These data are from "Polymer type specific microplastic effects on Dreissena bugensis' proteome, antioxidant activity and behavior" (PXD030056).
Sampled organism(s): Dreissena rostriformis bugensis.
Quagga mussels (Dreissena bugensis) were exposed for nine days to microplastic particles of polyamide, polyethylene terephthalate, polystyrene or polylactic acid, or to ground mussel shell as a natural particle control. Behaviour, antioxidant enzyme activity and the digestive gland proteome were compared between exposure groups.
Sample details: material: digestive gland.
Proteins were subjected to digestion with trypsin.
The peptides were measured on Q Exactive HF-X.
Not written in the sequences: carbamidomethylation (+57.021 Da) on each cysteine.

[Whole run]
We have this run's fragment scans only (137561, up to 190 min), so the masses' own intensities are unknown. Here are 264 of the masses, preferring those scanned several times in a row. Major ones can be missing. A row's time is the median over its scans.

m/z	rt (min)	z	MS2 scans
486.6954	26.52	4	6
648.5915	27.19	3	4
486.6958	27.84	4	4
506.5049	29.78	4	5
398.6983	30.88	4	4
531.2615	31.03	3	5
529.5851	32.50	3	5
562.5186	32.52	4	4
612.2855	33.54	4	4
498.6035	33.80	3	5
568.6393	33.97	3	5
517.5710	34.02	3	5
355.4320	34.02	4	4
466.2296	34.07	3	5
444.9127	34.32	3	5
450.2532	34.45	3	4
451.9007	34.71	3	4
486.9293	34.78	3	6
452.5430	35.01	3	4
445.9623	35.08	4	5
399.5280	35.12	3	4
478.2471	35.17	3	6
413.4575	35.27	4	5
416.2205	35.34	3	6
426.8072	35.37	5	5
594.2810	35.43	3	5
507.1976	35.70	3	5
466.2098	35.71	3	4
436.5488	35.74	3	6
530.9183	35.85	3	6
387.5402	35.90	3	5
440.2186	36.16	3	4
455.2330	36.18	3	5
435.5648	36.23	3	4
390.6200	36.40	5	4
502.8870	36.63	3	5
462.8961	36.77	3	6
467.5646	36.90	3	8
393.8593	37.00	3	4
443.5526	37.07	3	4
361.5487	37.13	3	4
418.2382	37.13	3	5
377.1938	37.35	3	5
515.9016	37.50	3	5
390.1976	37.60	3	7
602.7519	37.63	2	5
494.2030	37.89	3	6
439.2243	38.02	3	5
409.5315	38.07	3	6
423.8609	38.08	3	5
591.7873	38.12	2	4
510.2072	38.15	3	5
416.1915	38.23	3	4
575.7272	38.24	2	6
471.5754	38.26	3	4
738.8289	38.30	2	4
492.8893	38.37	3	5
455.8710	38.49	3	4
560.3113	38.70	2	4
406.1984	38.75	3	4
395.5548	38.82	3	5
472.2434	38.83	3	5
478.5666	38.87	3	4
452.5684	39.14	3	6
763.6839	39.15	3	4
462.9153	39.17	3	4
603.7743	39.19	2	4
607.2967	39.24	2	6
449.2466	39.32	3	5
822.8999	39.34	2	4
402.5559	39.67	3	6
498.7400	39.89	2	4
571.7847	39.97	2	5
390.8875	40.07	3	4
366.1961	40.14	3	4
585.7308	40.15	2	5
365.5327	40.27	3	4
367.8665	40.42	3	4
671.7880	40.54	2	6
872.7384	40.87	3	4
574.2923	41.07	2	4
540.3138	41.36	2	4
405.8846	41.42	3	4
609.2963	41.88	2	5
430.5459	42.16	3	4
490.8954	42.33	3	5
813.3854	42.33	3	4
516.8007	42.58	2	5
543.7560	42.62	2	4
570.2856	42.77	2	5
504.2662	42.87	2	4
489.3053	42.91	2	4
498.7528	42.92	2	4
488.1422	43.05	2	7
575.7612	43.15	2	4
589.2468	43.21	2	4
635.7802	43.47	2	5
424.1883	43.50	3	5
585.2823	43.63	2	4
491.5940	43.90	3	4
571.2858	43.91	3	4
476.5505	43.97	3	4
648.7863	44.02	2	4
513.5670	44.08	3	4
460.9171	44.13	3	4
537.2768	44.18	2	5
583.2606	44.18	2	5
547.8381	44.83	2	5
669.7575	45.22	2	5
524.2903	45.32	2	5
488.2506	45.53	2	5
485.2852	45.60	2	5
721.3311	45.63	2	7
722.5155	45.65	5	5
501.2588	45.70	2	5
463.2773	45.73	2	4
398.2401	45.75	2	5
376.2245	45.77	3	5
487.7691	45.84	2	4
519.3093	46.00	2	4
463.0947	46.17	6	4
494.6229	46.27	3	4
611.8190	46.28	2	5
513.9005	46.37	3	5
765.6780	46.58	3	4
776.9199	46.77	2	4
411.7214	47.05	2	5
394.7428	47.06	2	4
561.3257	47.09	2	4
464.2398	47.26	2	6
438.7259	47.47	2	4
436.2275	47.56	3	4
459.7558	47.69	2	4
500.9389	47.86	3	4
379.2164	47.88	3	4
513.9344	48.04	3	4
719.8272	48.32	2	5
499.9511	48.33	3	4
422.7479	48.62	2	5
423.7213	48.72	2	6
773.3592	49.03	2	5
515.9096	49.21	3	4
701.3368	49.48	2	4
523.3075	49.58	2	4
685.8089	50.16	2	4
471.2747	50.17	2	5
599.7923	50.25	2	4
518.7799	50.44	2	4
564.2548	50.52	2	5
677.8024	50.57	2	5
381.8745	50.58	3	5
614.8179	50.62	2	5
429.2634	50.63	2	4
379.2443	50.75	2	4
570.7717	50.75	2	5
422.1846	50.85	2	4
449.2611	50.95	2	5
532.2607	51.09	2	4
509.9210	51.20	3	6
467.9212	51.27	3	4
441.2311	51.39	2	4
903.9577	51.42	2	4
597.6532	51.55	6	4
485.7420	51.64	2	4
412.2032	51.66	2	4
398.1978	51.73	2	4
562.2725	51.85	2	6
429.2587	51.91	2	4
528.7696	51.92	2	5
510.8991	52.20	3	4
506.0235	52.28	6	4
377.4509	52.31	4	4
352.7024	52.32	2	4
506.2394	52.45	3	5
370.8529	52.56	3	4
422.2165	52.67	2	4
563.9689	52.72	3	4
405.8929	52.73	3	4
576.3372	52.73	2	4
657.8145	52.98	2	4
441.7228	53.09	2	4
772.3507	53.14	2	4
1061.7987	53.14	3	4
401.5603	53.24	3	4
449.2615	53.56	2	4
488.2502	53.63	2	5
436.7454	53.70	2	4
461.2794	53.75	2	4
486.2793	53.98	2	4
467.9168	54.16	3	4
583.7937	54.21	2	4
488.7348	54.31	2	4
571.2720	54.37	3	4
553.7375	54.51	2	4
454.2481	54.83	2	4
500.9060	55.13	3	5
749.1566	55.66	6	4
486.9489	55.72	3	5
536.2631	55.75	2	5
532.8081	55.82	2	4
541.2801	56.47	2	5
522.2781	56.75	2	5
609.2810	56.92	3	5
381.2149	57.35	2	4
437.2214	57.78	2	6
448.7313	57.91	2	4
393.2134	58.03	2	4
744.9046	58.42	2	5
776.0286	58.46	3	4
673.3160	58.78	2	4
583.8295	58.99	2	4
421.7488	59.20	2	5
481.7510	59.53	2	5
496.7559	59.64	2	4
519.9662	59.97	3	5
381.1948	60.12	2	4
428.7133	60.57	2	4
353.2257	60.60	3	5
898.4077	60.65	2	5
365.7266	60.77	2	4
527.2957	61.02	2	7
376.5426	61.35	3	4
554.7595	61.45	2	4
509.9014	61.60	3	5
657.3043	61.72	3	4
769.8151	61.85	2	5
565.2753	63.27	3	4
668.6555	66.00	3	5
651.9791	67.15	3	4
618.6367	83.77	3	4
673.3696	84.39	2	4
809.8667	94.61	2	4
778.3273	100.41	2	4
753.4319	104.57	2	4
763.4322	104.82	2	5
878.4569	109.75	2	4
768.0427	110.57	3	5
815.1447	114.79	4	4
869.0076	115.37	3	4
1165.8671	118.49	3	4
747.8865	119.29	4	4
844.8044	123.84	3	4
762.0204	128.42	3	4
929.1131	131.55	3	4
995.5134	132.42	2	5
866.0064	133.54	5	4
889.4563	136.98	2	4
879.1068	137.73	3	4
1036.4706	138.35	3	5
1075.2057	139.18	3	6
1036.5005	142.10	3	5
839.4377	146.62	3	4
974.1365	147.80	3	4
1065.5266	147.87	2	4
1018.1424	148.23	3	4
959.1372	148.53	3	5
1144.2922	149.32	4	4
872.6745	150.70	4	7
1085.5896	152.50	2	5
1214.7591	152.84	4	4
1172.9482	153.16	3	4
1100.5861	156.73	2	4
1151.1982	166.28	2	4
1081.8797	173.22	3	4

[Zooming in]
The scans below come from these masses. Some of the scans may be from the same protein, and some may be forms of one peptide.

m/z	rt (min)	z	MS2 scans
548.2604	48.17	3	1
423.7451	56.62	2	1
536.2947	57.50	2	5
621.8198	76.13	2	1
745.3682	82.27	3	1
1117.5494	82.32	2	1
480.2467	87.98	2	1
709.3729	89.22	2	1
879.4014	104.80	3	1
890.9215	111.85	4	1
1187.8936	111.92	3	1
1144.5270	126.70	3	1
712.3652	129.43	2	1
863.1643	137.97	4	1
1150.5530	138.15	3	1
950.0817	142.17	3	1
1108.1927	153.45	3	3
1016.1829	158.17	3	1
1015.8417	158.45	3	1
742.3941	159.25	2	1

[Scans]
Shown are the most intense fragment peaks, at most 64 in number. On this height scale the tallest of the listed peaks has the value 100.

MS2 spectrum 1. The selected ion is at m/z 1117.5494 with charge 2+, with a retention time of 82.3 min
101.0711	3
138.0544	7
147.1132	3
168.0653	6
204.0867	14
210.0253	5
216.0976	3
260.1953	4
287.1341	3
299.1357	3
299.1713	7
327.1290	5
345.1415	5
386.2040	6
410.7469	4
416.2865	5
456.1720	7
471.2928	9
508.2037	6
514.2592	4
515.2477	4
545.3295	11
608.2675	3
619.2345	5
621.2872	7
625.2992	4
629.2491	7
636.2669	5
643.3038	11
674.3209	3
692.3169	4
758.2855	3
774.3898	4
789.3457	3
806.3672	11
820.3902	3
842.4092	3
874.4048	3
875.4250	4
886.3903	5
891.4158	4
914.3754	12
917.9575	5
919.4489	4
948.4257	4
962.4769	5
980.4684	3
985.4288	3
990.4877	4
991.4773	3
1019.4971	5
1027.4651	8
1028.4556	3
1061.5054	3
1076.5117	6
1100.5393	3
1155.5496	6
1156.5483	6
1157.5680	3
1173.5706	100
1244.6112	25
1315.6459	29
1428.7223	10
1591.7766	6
Ranking:
1. AVQSGAEYIAAPGGSTNDEGVIK, probability 0.99
From: Uncharacterized protein (DPMN_079816, A0A9D3YT97, Dreissena polymorpha)
Fragment annotation:
ion	m/z
Q immonium	101.0711
y1	147.1132
internal QS	216.0976
y2	260.1953
internal PGGS	299.1357
b3	299.1713
internal SGAE	345.1415
b4	386.2040
y4	416.2865
b6	514.2592
y5	545.3295
b7-18	625.2992
b7	643.3038
y7	774.3898
b8-17	789.3457
b8	806.3672
b9	919.4489
y9	962.4769
b10	990.4877
y10	1019.4971
y11	1076.5117
y12-18	1155.5496
y12-17	1156.5483
y12	1173.5706
y13	1244.6112
y14	1315.6459
y15	1428.7223
y16	1591.7766

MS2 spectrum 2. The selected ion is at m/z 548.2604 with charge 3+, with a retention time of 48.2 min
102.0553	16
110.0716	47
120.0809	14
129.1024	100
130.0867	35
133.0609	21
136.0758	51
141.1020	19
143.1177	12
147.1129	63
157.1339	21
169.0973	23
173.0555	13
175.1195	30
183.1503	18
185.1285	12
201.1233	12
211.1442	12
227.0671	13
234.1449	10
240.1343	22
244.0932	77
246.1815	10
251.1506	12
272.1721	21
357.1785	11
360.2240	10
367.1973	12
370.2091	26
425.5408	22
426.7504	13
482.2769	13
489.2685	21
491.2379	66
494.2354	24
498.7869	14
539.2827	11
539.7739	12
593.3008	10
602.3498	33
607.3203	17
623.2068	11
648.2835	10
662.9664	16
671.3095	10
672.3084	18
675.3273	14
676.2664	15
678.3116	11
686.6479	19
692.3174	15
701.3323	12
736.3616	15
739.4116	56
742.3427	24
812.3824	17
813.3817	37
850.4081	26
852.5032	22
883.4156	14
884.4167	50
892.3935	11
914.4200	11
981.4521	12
Ranking: none found

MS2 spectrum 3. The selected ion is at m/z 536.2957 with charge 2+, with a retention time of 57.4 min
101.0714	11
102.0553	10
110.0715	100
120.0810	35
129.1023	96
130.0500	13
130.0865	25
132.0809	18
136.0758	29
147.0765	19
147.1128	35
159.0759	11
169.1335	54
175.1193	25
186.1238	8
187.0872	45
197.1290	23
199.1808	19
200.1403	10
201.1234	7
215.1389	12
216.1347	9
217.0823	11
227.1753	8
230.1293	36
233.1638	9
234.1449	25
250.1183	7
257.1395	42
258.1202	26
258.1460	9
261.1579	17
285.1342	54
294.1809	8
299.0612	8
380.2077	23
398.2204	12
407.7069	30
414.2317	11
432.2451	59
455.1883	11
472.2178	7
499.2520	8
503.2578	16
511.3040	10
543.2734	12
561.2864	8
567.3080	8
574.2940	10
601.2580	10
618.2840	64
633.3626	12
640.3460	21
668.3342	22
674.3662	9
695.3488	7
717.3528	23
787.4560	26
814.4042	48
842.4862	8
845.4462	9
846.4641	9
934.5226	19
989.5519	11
Ranking:
1. HFLIEPTSK, probability 0.99
From: SH2 domain-containing protein (DPMN_187075, A0A9D4DNT6, Dreissena polymorpha)
Fragment annotation:
ion	m/z
E immonium	102.0553
H immonium	110.0715
F immonium	120.0810
y1-18	129.1023
y1-17	130.0865
y1	147.1128
y2-18	216.1347
y2	234.1449
a2	257.1395
b2	285.1342
b3-18	380.2077
b3	398.2204
y4-18	414.2317
y4	432.2451
b4	511.3040
y5-18	543.2734
y5	561.2864
b5	640.3460
y6	674.3662
y7	787.4560
y8	934.5226

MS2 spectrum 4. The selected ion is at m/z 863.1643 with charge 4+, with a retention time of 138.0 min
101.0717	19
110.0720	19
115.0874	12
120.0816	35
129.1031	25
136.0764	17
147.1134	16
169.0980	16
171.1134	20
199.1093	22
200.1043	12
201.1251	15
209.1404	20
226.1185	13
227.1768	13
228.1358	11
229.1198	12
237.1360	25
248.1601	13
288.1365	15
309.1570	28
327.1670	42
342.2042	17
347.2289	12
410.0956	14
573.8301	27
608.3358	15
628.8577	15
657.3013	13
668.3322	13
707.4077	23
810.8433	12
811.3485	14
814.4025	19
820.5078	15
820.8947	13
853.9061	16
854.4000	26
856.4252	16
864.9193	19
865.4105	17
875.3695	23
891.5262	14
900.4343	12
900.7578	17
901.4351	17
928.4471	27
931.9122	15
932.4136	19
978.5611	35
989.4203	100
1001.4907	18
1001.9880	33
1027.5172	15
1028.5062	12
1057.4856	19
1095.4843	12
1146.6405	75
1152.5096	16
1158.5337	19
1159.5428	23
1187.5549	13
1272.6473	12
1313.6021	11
Ranking:
1. KQGSVSDNSCHLFCELDPTQPASAIVNFVTK, probability 0.90
From: SH2 domain-containing protein (DPMN_187075, A0A9D4DNT6, Dreissena polymorpha)
Fragment annotation:
ion	m/z
Q immonium	101.0717
H immonium	110.0720
F immonium	120.0816
y1-18	129.1031
y1	147.1134
y2	248.1601
internal PTQ-18	309.1570
internal PTQ	327.1670
y3	347.2289
y11^2	573.8301
y5	608.3358
y12-18^2	628.8577
b12^2	657.3013
y6	707.4077
b14^2	810.8433
b14^2 iso1	811.3485
y7	820.5078
b15^2	875.3695
y8	891.5262
b16^2	931.9122
b16^2 iso1	932.4136
y9	978.5611
b17^2	989.4203
y11	1146.6405
b20^2	1152.5096
b12	1313.6021

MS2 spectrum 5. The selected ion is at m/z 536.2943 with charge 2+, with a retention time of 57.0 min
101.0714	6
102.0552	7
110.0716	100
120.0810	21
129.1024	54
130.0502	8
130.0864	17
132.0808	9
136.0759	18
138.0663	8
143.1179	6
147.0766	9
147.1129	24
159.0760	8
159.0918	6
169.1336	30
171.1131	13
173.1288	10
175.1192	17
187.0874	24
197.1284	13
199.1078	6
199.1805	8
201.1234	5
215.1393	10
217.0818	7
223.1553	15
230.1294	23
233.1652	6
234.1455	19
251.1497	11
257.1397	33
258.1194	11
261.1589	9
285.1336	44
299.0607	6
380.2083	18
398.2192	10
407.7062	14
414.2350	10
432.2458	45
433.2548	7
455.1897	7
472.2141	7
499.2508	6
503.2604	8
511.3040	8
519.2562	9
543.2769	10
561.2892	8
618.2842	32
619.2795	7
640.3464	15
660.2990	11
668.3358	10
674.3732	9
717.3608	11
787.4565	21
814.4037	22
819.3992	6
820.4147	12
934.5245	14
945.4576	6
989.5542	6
Same precursor as scan 3 and at about the same time. The peaks in common include scan 3's b5, y1, y2, y4, y5, y6, y7 and y8.
Ranking:
1. HFLIEPTSK, probability 0.99
From: SH2 domain-containing protein (DPMN_187075, A0A9D4DNT6, Dreissena polymorpha)
Fragment annotation:
ion	m/z
E immonium	102.0552
H immonium	110.0716
F immonium	120.0810
y1-18	129.1024
y1-17	130.0864
y1	147.1129
internal PT-28	171.1131
internal PT	199.1078
internal FL-28	233.1652
y2	234.1455
a2	257.1397
internal FL	261.1589
b2	285.1336
b3-18	380.2083
b3	398.2192
y4-18	414.2350
y4	432.2458
b4	511.3040
y5-18	543.2769
y5	561.2892
b5	640.3464
y6	674.3732
y7	787.4565
y8	934.5245

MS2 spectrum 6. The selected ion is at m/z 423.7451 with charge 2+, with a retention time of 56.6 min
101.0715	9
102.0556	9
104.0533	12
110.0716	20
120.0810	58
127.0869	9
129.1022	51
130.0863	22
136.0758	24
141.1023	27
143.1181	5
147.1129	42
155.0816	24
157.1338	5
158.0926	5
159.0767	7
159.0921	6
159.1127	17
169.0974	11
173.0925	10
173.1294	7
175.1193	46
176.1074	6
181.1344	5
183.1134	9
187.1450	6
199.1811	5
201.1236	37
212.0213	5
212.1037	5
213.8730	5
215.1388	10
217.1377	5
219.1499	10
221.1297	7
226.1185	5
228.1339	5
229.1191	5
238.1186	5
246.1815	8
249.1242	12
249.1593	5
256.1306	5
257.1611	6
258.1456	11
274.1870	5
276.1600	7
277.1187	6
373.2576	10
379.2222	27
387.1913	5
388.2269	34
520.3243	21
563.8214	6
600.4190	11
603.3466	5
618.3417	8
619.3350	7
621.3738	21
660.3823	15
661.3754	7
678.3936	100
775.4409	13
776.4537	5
Ranking:
1. APGTFVVR, probability 0.99
From: SH2 domain-containing protein (DPMN_187075, A0A9D4DNT6, Dreissena polymorpha)
Fragment annotation:
ion	m/z
F immonium	120.0810
internal PG-28	127.0869
a2	141.1023
internal PG	155.0816
y1-17	158.0926
internal GT	159.0767
b2	169.0974
y1	175.1193
internal TF-28	221.1297
b3	226.1185
internal PGT-18	238.1186
internal TF	249.1242
internal PGT	256.1306
y2-17	257.1611
y2	274.1870
y3	373.2576
y7-18^2	379.2222
y7^2	388.2269
y4	520.3243
y5	621.3738
y6-18	660.3823
y6	678.3936
y7	775.4409

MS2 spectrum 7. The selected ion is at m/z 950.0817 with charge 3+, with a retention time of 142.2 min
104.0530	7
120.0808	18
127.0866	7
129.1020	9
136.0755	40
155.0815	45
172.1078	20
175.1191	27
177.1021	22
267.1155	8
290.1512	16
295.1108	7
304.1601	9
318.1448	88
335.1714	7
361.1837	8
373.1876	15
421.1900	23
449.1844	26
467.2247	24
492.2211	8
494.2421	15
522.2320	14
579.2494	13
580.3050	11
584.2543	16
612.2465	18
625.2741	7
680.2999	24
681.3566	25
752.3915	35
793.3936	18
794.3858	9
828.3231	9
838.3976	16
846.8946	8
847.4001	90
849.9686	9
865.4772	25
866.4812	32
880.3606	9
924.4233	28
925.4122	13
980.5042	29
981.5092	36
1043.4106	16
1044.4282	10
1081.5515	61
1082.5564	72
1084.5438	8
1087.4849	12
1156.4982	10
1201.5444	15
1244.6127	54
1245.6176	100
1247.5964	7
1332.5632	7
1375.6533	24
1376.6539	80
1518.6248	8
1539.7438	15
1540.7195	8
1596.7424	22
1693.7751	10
Ranking:
1. SFDREGMGYITAGEMNYMLTSMGER via the M+2 peak, probability 0.99
From: Sulfhydryl light chain (DPMN_139298, A0A9D4G8A8, Dreissena polymorpha)
Fragment annotation:
ion	m/z
M immonium	104.0530
F immonium	120.0808
Y immonium	136.0755
y1	175.1191
y2	304.1601
b5^2	318.1448
y3	361.1837
y4	492.2211
internal NYML	522.2320
y5	579.2494
y6	680.2999
y7	793.3936
b8	880.3606
y8	924.4233
b9	1043.4106
y9	1087.4849
b10	1156.4982
y10	1201.5444
y11	1332.5632
y13	1518.6248

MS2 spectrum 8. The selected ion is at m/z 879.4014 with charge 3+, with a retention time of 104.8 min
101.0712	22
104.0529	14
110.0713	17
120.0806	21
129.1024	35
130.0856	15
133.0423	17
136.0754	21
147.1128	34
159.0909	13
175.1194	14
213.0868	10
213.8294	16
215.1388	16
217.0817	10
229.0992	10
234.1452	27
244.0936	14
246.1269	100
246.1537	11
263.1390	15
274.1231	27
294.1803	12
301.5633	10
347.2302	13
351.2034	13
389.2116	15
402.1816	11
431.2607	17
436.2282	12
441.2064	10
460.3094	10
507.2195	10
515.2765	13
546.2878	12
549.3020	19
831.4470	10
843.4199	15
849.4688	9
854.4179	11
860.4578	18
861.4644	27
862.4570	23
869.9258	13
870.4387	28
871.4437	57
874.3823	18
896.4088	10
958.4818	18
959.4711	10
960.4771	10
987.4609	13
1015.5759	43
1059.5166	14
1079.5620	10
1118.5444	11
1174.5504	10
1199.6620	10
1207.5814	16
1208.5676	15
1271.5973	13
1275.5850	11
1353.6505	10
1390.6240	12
Ranking:
1. LTDQETDAIMQDTDTSPDLDGNLK, probability 0.99
From: Sulfhydryl light chain (DPMN_139298, A0A9D4G8A8, Dreissena polymorpha)
Fragment annotation:
ion	m/z
Q immonium	101.0712
M immonium	104.0529
y1-18	129.1024
y1-17	130.0856
y1	147.1128
b2	215.1388
y4	431.2607
y8^2	436.2282
y5	546.2878
y8-17	854.4179
y8	871.4437
b8	874.3823
y9	958.4818
a9	959.4711
a9 iso1	960.4771
b9	987.4609
y10	1059.5166
y11	1174.5504
y12	1275.5850
y13	1390.6240

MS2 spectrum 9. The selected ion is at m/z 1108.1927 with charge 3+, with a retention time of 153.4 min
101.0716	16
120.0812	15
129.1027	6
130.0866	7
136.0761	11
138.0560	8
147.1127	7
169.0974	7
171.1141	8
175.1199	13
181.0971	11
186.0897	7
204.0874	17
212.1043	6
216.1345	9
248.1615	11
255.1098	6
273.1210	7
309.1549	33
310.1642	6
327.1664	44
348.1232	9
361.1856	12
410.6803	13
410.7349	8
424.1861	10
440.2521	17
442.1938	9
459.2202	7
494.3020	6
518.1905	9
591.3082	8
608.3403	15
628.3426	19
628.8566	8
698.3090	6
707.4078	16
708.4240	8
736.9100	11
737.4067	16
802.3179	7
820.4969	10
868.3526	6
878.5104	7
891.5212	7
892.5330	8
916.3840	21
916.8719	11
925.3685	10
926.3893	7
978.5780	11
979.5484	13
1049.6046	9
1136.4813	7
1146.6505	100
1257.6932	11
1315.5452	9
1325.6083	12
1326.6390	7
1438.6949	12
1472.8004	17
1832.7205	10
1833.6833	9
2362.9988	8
Ranking:
1. QGSVSDNSCHLFCELDPTQPASAIVNFVTK via the M+1 peak, probability 0.85
From: SH2 domain-containing protein (DPMN_187075, A0A9D4DNT6, Dreissena polymorpha)
Fragment annotation:
ion	m/z
a1	101.0716
F immonium	120.0812
y1-18	129.1027
y1-17	130.0866
y1	147.1127
internal PA	169.0974
b2	186.0897
y2	248.1615
b3-18	255.1098
b3	273.1210
internal PTQ-18	309.1549
internal PTQ	327.1664
internal VNF	361.1856
internal PASAI	440.2521
b5-17	442.1938
b5	459.2202
y4	494.3020
internal CELD	518.1905
y5-17	591.3082
y5	608.3403
y12-18^2	628.8566
y6	707.4078
y14^2	736.9100
y14^2 iso1	737.4067
b14-18^2	802.3179
y7	820.4969
y8	891.5212
b16-18^2	916.3840
b16-17^2	916.8719
b16^2	925.3685
y9	978.5780
y10	1049.6046
y11	1146.6505
y12-17	1257.6932
b12-17	1315.5452
y14	1472.8004
b16-17	1832.7205

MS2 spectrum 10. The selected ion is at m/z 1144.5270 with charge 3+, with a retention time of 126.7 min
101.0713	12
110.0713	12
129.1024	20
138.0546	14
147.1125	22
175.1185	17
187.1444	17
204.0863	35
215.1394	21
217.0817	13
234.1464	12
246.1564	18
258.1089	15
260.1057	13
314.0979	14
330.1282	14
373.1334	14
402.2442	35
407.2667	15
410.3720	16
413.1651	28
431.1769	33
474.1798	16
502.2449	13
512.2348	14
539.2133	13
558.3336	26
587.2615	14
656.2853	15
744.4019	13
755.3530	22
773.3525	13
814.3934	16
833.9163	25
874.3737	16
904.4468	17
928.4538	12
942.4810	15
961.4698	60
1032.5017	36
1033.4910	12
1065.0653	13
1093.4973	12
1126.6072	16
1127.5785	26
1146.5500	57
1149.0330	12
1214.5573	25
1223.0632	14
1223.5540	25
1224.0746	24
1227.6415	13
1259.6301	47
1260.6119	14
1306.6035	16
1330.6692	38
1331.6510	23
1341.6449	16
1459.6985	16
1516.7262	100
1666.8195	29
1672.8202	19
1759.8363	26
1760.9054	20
Relative to scan 8, the neutral mass is about 795.38 Da heavier. The peaks in common include scan 8's b2, b8 and y1. Moved by the same mass, divided by the ion's charge: scan 8's y5 to 1341.6449 (y11 here), y8 to 1666.8195 (y14 here), y8^2 to 833.9163 (y14^2 here).
Ranking:
1. LTDQETDAIMQDTDTSPDLDGNLKYEDFIK, probability 0.90
From: Sulfhydryl light chain (DPMN_139298, A0A9D4G8A8, Dreissena polymorpha)
Fragment annotation:
ion	m/z
Q immonium	101.0713
y1-18	129.1024
y1	147.1125
a2	187.1444
b2	215.1394
internal DQE	373.1334
y3	407.2667
internal TDQE	474.1798
b5	587.2615
y6	814.3934
y14^2	833.9163
b8	874.3737
y7	942.4810
y19^2	1093.4973
y20-17^2	1149.0330
y21-17^2	1214.5573
y21^2	1223.0632
y23-17^2	1306.6035
y11	1341.6449
y14	1666.8195
Likely interfering peptide: VDDTVSGVGEALNAGCWGVGVAR, charge 2, m/z 1145.05; its peaks: y1 175.1185, y2 246.1564, b3 330.1282, y4 402.2442, b4 431.1769, y6 558.3336, y8 904.4468, y10 1032.5017, y12 1259.6301, y13 1330.6692, y14 1459.6985, y15 1516.7262, y17 1672.8202, y18 1759.8363

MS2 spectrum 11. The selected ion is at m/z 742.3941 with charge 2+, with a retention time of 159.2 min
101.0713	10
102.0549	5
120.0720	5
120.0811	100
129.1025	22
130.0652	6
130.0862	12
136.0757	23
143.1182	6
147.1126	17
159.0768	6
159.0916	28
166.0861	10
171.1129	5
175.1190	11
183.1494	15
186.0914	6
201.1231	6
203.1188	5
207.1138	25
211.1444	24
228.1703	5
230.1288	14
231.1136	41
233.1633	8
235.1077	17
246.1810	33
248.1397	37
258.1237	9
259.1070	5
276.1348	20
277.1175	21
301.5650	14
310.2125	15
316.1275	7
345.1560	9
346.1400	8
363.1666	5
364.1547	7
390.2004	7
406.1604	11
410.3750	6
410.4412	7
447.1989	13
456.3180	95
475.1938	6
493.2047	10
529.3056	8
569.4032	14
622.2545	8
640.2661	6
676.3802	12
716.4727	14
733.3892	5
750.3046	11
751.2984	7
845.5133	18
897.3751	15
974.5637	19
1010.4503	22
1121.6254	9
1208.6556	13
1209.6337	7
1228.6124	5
Ranking:
1. QFSFEEFLPIVK, probability 0.99
From: Sulfhydryl light chain (DPMN_139298, A0A9D4G8A8, Dreissena polymorpha)
Fragment annotation:
ion	m/z
a1	101.0713
E immonium	102.0549
F immonium	120.0811
y1-18	129.1025
y1-17	130.0862
y1	147.1126
internal LP-28	183.1494
internal FS-28	207.1138
internal LP	211.1444
y2-18	228.1703
internal FS	235.1077
y2	246.1810
a2	248.1397
b2-18	258.1237
b2-17	259.1070
b2	276.1348
internal FE	277.1175
internal PIV	310.2125
b3-18	345.1560
b3-17	346.1400
b3	363.1666
internal EFL	390.2004
internal FEE	406.1604
y4	456.3180
b4-17	493.2047
y5	569.4032
b5-17	622.2545
y6	716.4727
precursor-18^2	733.3892
b6-18	750.3046
b6-17	751.2984
y7	845.5133
b7-18	897.3751
y8	974.5637
y9	1121.6254
y10	1208.6556

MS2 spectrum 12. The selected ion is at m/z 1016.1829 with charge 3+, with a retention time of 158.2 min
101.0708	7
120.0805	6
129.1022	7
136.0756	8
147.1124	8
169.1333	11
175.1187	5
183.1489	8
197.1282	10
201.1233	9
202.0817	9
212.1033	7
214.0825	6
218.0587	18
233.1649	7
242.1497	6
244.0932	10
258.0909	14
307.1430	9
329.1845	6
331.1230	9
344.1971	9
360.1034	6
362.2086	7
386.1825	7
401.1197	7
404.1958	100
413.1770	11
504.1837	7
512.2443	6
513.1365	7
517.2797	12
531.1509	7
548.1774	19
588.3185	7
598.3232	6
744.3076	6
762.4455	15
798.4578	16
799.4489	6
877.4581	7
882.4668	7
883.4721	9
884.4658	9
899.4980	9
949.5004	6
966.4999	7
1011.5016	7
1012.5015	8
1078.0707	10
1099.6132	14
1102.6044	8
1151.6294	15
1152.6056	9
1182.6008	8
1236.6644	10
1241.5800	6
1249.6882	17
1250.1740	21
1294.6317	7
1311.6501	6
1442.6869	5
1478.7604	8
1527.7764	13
Ranking:
1. GCSNEPVFGSLASLVYQHSITPLALPCK via the M+1 peak, probability 0.99
From: SH2 domain-containing protein (DPMN_187075, A0A9D4DNT6, Dreissena polymorpha)
Fragment annotation:
ion	m/z
Q immonium	101.0708
F immonium	120.0805
y1-18	129.1022
Y immonium	136.0756
y1	147.1124
internal PV-28	169.1333
internal PV	197.1282
internal SL	201.1233
internal SN	202.0817
b2	218.0587
internal NE	244.0932
internal PC	258.0909
y2	307.1430
internal SNE	331.1230
internal PVF	344.1971
y3-18	386.1825
b4-18	401.1197
y3	404.1958
y4	517.2797
b5-17	531.1509
b5	548.1774
y5	588.3185
b7	744.3076
y7	798.4578
y8-17	882.4668
y8-17 iso1	883.4721
y8	899.4980
y17^2	949.5004
y20^2	1078.0707
y10	1099.6132
y21^2	1151.6294
y11	1236.6644
y23^2	1249.6882
y13	1527.7764

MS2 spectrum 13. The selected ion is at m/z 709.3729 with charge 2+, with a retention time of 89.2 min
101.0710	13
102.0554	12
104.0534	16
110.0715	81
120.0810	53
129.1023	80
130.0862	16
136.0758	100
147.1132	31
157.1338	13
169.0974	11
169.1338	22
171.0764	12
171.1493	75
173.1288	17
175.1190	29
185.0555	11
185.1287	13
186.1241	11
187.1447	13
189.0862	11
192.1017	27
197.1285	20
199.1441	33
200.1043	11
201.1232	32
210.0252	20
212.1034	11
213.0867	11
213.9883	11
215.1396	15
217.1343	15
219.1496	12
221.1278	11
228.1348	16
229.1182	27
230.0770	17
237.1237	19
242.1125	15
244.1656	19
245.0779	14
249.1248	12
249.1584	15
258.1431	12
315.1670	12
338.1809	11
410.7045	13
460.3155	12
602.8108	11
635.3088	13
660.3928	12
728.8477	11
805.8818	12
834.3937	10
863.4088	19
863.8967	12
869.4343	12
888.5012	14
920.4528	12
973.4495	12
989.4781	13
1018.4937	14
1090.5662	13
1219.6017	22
Ranking:
1. VVEDSDIAETLVK, probability 0.90
From: Cilia- and flagella-associated protein 69 ARM repeats domain-containing protein (DPMN_058603, A0A9D4C2G8, Dreissena polymorpha)
Fragment annotation:
ion	m/z
E immonium	102.0554
y1-18	129.1023
y1-17	130.0862
y1	147.1132
a2	171.1493
b2	199.1441
y4	460.3155
y6	660.3928
y8	888.5012
y10	1090.5662
y11	1219.6017

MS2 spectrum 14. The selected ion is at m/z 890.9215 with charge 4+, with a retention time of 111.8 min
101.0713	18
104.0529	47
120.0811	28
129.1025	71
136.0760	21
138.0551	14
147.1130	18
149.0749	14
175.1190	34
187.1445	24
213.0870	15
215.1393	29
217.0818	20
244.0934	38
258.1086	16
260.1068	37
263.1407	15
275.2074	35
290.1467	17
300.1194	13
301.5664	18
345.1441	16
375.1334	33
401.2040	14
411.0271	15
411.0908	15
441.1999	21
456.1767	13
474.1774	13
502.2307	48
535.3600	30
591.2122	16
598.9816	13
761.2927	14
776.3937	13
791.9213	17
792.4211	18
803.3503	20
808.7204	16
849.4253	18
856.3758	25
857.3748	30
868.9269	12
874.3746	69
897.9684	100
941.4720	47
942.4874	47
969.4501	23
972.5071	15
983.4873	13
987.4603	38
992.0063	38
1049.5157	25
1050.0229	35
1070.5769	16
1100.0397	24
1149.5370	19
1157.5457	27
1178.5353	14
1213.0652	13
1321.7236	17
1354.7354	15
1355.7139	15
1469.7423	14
Ranking:
1. LTDQETDAIMQDTDTSPDLDGNLKYEDFIKK via the M+1 peak, probability 0.98
From: Sulfhydryl light chain (DPMN_139298, A0A9D4G8A8, Dreissena polymorpha)
Fragment annotation:
ion	m/z
Q immonium	101.0713
M immonium	104.0529
F immonium	120.0811
y1-18	129.1025
Y immonium	136.0760
y1	147.1130
a2	187.1445
internal PD	213.0870
b2	215.1393
internal TD	217.0818
internal DQ	244.0934
internal QE	258.1086
internal MQ	260.1068
y2	275.2074
internal SPD	300.1194
internal MQD	375.1334
internal TDAI	401.2040
b4-17	441.1999
y4	535.3600
y15^3	598.9816
y13^2	791.9213
y13^2 iso1	792.4211
b7	803.3503
y14^2	849.4253
b8-18	856.3758
b8-18 iso1	857.3748
b8	874.3746
y15^2	897.9684
y16^2	941.4720
y7	942.4874
b9-18	969.4501
y17-17^2	983.4873
b9	987.4603
y17^2	992.0063
y18^2	1049.5157
y18^2 iso1	1050.0229
y8	1070.5769
y19^2	1100.0397
y30^3	1149.5370
y20^2	1157.5457
y21-17^2	1213.0652
y11	1354.7354
y12	1469.7423

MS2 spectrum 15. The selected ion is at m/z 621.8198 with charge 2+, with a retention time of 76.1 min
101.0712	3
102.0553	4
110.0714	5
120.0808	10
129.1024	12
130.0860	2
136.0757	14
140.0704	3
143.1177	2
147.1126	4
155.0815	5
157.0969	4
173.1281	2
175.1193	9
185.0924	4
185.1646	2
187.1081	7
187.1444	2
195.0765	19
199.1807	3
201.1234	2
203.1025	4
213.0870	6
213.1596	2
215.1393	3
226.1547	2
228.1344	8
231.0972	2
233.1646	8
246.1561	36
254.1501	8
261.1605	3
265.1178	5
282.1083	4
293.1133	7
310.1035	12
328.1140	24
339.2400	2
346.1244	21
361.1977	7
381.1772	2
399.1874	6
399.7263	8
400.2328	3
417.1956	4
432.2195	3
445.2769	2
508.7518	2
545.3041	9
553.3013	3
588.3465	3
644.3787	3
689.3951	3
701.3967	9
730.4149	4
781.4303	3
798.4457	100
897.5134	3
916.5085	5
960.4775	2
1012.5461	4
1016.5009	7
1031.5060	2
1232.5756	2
Ranking:
1. ETDVPGVIADAR, probability 0.99
From: SH2 domain-containing protein (DPMN_187075, A0A9D4DNT6, Dreissena polymorpha)
Fragment annotation:
ion	m/z
a1	102.0553
internal GV-28	129.1024
internal PG	155.0815
internal GV	157.0969
y1	175.1193
internal VI-28	185.1646
a2	203.1025
b2-18	213.0870
internal VI	213.1596
b2	231.0972
y2	246.1561
internal VPG	254.1501
b3-18	328.1140
b3	346.1244
y8^2	399.7263
y4	432.2195
y5	545.3041
internal PGVIAD	553.3013
y6	644.3787
y7	701.3967
y8	798.4457
y9	897.5134
y10	1012.5461

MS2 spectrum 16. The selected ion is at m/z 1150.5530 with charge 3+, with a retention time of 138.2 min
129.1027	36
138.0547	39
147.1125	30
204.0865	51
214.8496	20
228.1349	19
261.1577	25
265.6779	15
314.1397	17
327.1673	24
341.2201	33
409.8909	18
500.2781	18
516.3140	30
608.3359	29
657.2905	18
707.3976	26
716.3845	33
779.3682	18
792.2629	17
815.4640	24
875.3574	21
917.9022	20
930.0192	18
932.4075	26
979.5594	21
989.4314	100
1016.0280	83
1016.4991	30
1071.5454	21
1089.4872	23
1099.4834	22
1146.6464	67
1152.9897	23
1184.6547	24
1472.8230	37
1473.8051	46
Same neutral mass as scan 4, in a different charge state and at about the same time. Shared peaks include scan 4's b12^2, b15^2, b17^2, y1, y5, y6 and y11.
Ranking:
1. KQGSVSDNSCHLFCELDPTQPASAIVNFVTK, probability 0.90
From: SH2 domain-containing protein (DPMN_187075, A0A9D4DNT6, Dreissena polymorpha)
Fragment annotation:
ion	m/z
y1-18	129.1027
y1	147.1125
b5	500.2781
y5	608.3359
b12^2	657.2905
y6	707.3976
b15^2	875.3574
b17^2	989.4314
y11	1146.6464
y14	1472.8230

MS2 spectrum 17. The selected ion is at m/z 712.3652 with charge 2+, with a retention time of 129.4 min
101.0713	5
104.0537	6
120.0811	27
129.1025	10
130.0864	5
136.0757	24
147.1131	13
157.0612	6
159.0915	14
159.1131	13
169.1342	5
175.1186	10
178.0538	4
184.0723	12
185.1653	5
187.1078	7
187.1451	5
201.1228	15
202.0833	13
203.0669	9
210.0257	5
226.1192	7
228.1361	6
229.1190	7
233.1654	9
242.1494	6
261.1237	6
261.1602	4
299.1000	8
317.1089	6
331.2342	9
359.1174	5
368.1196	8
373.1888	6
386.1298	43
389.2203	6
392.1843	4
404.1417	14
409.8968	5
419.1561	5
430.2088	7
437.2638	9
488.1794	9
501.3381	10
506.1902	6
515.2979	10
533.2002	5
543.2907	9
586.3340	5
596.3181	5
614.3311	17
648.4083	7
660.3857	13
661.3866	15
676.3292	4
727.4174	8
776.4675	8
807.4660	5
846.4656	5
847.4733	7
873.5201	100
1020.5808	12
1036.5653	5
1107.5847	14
Ranking:
1. DSNSFPGAFGLALK, probability 0.99
From: SH2 domain-containing protein (DPMN_187075, A0A9D4DNT6, Dreissena polymorpha)
Fragment annotation:
ion	m/z
F immonium	120.0811
y1-18	129.1025
y1-17	130.0864
y1	147.1131
internal SN-18	184.0723
internal SN	202.0833
b2	203.0669
internal PGA	226.1192
internal GLA	242.1494
b3-18	299.1000
b3	317.1089
y3	331.2342
internal FPGA	373.1888
b4-18	386.1298
internal AFGL	389.2203
b4	404.1417
internal PGAFG	430.2088
y9^2	437.2638
y5	501.3381
b5-18	533.2002
internal PGAFGL	543.2907
y6	648.4083
y8	776.4675
y9	873.5201
y10	1020.5808

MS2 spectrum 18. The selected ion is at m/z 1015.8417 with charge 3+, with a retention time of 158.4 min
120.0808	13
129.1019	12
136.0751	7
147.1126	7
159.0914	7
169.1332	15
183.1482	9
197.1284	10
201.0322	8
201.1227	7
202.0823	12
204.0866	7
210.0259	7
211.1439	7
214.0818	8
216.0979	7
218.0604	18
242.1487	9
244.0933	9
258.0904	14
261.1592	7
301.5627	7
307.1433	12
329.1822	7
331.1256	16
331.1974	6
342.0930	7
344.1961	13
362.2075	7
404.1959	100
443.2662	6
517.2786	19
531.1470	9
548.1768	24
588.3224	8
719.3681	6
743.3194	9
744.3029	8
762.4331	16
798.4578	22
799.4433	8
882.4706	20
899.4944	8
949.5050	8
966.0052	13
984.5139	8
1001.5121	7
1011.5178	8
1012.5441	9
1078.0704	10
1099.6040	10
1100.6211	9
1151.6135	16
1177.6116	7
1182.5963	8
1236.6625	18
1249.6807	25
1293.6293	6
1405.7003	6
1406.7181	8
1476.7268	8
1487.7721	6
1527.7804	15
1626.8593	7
Ranking:
1. GCSNEPVFGSLASLVYQHSITPLALPCK, probability 0.99
From: SH2 domain-containing protein (DPMN_187075, A0A9D4DNT6, Dreissena polymorpha)
Fragment annotation:
ion	m/z
F immonium	120.0808
y1-18	129.1019
Y immonium	136.0751
y1	147.1126
internal PV-28	169.1332
internal PL-28	183.1482
internal PV	197.1284
internal SL	201.1227
internal SN	202.0823
internal PL	211.1439
internal NE-28	216.0979
b2	218.0604
internal NE	244.0933
internal PC	258.0904
y2	307.1433
internal GSLA	329.1822
internal SNE	331.1256
internal PVF	344.1961
y3	404.1959
y4	517.2786
b5-17	531.1470
b5	548.1768
y5	588.3224
b7	744.3029
y7	798.4578
y8-17	882.4706
y8	899.4944
y17^2	949.5050
y20^2	1078.0704
y10	1099.6040
y21^2	1151.6135
y11	1236.6625
y23^2	1249.6807
y13	1527.7804
y14	1626.8593

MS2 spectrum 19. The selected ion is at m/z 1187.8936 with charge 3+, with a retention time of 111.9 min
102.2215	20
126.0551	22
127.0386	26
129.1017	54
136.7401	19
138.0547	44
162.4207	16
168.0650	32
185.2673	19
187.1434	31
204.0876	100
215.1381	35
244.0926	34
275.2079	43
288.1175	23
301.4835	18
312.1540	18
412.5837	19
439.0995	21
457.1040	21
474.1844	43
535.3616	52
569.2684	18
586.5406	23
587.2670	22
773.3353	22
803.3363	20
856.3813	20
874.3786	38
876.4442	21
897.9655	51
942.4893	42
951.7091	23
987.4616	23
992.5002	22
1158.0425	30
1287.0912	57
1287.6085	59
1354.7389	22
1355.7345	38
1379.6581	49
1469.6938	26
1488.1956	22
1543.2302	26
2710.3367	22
Ranking:
1. LTDQETDAIMQDTDTSPDLDGN[Deamidated]LKYEDFIKK via the M+1 peak, probability 0.60
2. LTDQETDAIMQDTDTSPDLDGNLKYEDFIKK via the M+2 peak, probability 0.20
3. LTDQETDAIMQ[Deamidated]DTDTSPDLDGNLKYEDFIKK via the M+1 peak, probability 0.05
Either deamidation, or the instrument picked a heavier isotope.
From: Sulfhydryl light chain (DPMN_139298, A0A9D4G8A8, Dreissena polymorpha)
Fragment annotation (first sequence):
ion	m/z
y1-18	129.1017
a2	187.1434
b2	215.1381
internal DQ	244.0926
y2	275.2079
internal TDA	288.1175
b3-18	312.1540
internal TDQE	474.1844
y4	535.3616
b5	587.2670
b7	803.3363
b8-18	856.3813
b8	874.3786
y7	942.4893
b9	987.4616
y17^2	992.5002
y20^2	1158.0425
y22^2	1287.6085
y11	1355.7345
y24^2	1379.6581
y27-18^2	1543.2302

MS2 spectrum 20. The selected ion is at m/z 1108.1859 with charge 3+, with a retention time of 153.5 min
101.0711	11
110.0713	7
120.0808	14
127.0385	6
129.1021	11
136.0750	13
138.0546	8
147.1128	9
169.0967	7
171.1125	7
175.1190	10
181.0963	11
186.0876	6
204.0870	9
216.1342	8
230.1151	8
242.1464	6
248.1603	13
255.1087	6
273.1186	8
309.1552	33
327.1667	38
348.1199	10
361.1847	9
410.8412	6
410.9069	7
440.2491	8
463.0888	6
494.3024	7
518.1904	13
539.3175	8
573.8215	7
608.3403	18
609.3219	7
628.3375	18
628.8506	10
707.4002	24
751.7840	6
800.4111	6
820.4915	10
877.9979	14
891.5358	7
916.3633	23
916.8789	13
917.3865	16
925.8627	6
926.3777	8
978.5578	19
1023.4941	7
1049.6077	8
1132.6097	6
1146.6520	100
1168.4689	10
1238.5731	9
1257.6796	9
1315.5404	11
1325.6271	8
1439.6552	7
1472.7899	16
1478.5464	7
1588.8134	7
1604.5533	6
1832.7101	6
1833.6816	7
Against scan 4, this peptide measures about 127.09 Da lighter. Recurring here: that scan's y2, y5, y6, y7, y8, y9, y11 and y11^2. Moved by the same mass, divided by the ion's charge: that scan's b17^2 to 925.8627 (b16^2 here).
Ranking:
1. QGSVSDN[Deamidated]SCHLFCELDPTQPASAIVNFVTK, probability 0.55
2. QGSVSDNSCHLFCELDPTQPASAIVNFVTK via the M+1 peak, probability 0.30
Either deamidation, or the instrument picked a heavier isotope.
From: SH2 domain-containing protein (DPMN_187075, A0A9D4DNT6, Dreissena polymorpha)
Fragment annotation (first sequence):
ion	m/z
a1	101.0711
H immonium	110.0713
F immonium	120.0808
y1-18	129.1021
y1	147.1128
internal PA	169.0967
b2	186.0876
internal TQ	230.1151
y2	248.1603
b3-18	255.1087
b3	273.1186
internal PTQ-18	309.1552
internal PTQ	327.1667
internal VNF	361.1847
internal PASAI	440.2491
y4	494.3024
internal CELD	518.1904
internal PASAIV	539.3175
y11^2	573.8215
y5	608.3403
y12-18^2	628.8506
y6	707.4002
y7	820.4915
y8	891.5358
b16-18^2	916.8789
b16-18^2 iso1	917.3865
b16^2	925.8627
y9	978.5578
y10	1049.6077
y11	1146.6520
b11-18	1168.4689
y12-17	1257.6796
b12-18	1315.5404
y14	1472.7899
b16-18	1832.7101
b16-17	1833.6816

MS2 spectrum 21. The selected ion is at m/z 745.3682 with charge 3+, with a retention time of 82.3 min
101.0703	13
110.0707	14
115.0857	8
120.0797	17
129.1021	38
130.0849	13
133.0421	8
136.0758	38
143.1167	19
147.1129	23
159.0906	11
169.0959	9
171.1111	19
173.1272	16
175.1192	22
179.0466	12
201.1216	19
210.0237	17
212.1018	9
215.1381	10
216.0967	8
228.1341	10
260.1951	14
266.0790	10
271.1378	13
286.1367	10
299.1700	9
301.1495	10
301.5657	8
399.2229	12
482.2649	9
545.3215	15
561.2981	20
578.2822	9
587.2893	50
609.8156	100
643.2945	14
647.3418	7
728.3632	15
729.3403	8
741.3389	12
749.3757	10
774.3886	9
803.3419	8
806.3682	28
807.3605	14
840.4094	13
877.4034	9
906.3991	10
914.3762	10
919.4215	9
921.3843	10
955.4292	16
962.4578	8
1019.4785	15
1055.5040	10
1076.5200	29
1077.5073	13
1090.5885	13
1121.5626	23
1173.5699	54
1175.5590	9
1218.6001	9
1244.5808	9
The same neutral mass as scan 1, at another charge and at about the same time. The peaks in common include that scan's b7, b8, y1, y2, y5, y7, y11 and y12.
Ranking:
1. AVQSGAEYIAAPGGSTNDEGVIK, probability 0.90
From: Uncharacterized protein (DPMN_079816, A0A9D3YT97, Dreissena polymorpha)
Fragment annotation:
ion	m/z
Q immonium	101.0703
y1-18	129.1021
y1-17	130.0849
Y immonium	136.0758
a2	143.1167
y1	147.1129
b2	171.1111
internal PGG	212.1018
internal SGA	216.0967
y2	260.1951
internal EGV	286.1367
b3	299.1700
internal EGVI	399.2229
y5	545.3215
y12-18^2	578.2822
y12^2	587.2893
b7	643.2945
y7	774.3886
b8	806.3682
y11	1076.5200
y12	1173.5699

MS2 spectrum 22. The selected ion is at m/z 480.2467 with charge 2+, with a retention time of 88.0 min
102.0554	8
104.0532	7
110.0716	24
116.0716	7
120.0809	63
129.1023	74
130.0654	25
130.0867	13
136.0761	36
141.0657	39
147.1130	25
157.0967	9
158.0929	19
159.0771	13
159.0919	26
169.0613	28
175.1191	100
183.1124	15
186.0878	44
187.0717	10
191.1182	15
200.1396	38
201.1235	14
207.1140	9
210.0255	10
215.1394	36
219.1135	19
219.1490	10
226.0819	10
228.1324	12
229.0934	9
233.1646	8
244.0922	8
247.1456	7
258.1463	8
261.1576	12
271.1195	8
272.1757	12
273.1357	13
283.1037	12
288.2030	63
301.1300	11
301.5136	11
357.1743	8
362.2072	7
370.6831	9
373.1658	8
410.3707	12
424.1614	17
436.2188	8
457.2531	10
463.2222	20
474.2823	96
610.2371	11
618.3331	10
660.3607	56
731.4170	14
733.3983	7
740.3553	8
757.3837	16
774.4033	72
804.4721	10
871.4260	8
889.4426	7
Ranking:
1. ANNWWLR, probability 0.98
From: Uncharacterized protein (DPMN_079816, A0A9D3YT97, Dreissena polymorpha)
Fragment annotation:
ion	m/z
a2	158.0929
W immonium	159.0919
b2-17	169.0613
y1	175.1191
b2	186.0878
internal NN	229.0934
internal NW-28	273.1357
b3-17	283.1037
y2	288.2030
internal NW	301.1300
internal WW	373.1658
y6-17^2	436.2188
y3-17	457.2531
y3	474.2823
y4	660.3607
y5-17	757.3837
y5	774.4033
y6-17	871.4260

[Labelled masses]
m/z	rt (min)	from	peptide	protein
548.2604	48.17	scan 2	unknown	-
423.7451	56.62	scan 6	APGTFVVR	SH2 domain-containing protein (A0A9D4DNT6)
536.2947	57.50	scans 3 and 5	HFLIEPTSK	SH2 domain-containing protein (A0A9D4DNT6)
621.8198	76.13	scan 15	ETDVPGVIADAR	SH2 domain-containing protein (A0A9D4DNT6)
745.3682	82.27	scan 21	AVQSGAEYIAAPGGSTNDEGVIK	Uncharacterized protein (A0A9D3YT97)
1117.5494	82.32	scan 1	AVQSGAEYIAAPGGSTNDEGVIK	Uncharacterized protein (A0A9D3YT97)
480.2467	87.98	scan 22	ANNWWLR	Uncharacterized protein (A0A9D3YT97)
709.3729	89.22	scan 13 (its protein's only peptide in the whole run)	VVEDSDIAETLVK	Cilia- and flagella-associated protein 69 ARM repeats domain-containing protein (A0A9D4C2G8) (rests on one peptide)
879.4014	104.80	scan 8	LTDQETDAIMQDTDTSPDLDGNLK	Sulfhydryl light chain (A0A9D4G8A8)
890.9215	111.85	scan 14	LTDQETDAIMQDTDTSPDLDGNLKYEDFIKK via the M+1 peak	Sulfhydryl light chain (A0A9D4G8A8)
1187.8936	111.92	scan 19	LTDQETDAIMQDTDTSPDLDGN[Deamidated]LKYEDFIKK via the M+1 peak (uncertain)	Sulfhydryl light chain (A0A9D4G8A8)
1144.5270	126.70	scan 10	LTDQETDAIMQDTDTSPDLDGNLKYEDFIK	Sulfhydryl light chain (A0A9D4G8A8)
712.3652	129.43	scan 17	DSNSFPGAFGLALK	SH2 domain-containing protein (A0A9D4DNT6)
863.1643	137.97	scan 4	KQGSVSDNSCHLFCELDPTQPASAIVNFVTK	SH2 domain-containing protein (A0A9D4DNT6)
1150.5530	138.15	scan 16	KQGSVSDNSCHLFCELDPTQPASAIVNFVTK	SH2 domain-containing protein (A0A9D4DNT6)
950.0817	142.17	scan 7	SFDREGMGYITAGEMNYMLTSMGER via the M+2 peak	Sulfhydryl light chain (A0A9D4G8A8)
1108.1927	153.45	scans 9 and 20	QGSVSDNSCHLFCELDPTQPASAIVNFVTK via the M+1 peak	SH2 domain-containing protein (A0A9D4DNT6)
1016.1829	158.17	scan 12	GCSNEPVFGSLASLVYQHSITPLALPCK via the M+1 peak	SH2 domain-containing protein (A0A9D4DNT6)
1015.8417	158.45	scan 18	GCSNEPVFGSLASLVYQHSITPLALPCK	SH2 domain-containing protein (A0A9D4DNT6)
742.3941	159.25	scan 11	QFSFEEFLPIVK	Sulfhydryl light chain (A0A9D4G8A8)

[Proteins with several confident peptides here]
- Scans 1, 21 and 22: 2 peptides of Uncharacterized protein (DPMN_079816, A0A9D3YT97, Dreissena polymorpha). These scans cover residues 74-80 and 163-185 of its 204 residues.
- Scans 3, 4, 5, 6, 9, 12, 15, 16, 17, 18 and 20: 7 peptides of SH2 domain-containing protein (DPMN_187075, A0A9D4DNT6, Dreissena polymorpha). These scans cover residues 242-263, 286-294, 300-327, 461-472 and 480-510 of its 520 residues.
- Scans 7, 8, 10, 11, 14 and 19: 5 peptides of Sulfhydryl light chain (DPMN_139298, A0A9D4G8A8, Dreissena polymorpha). These scans cover residues 65-76 and 96-151 of its 160 residues.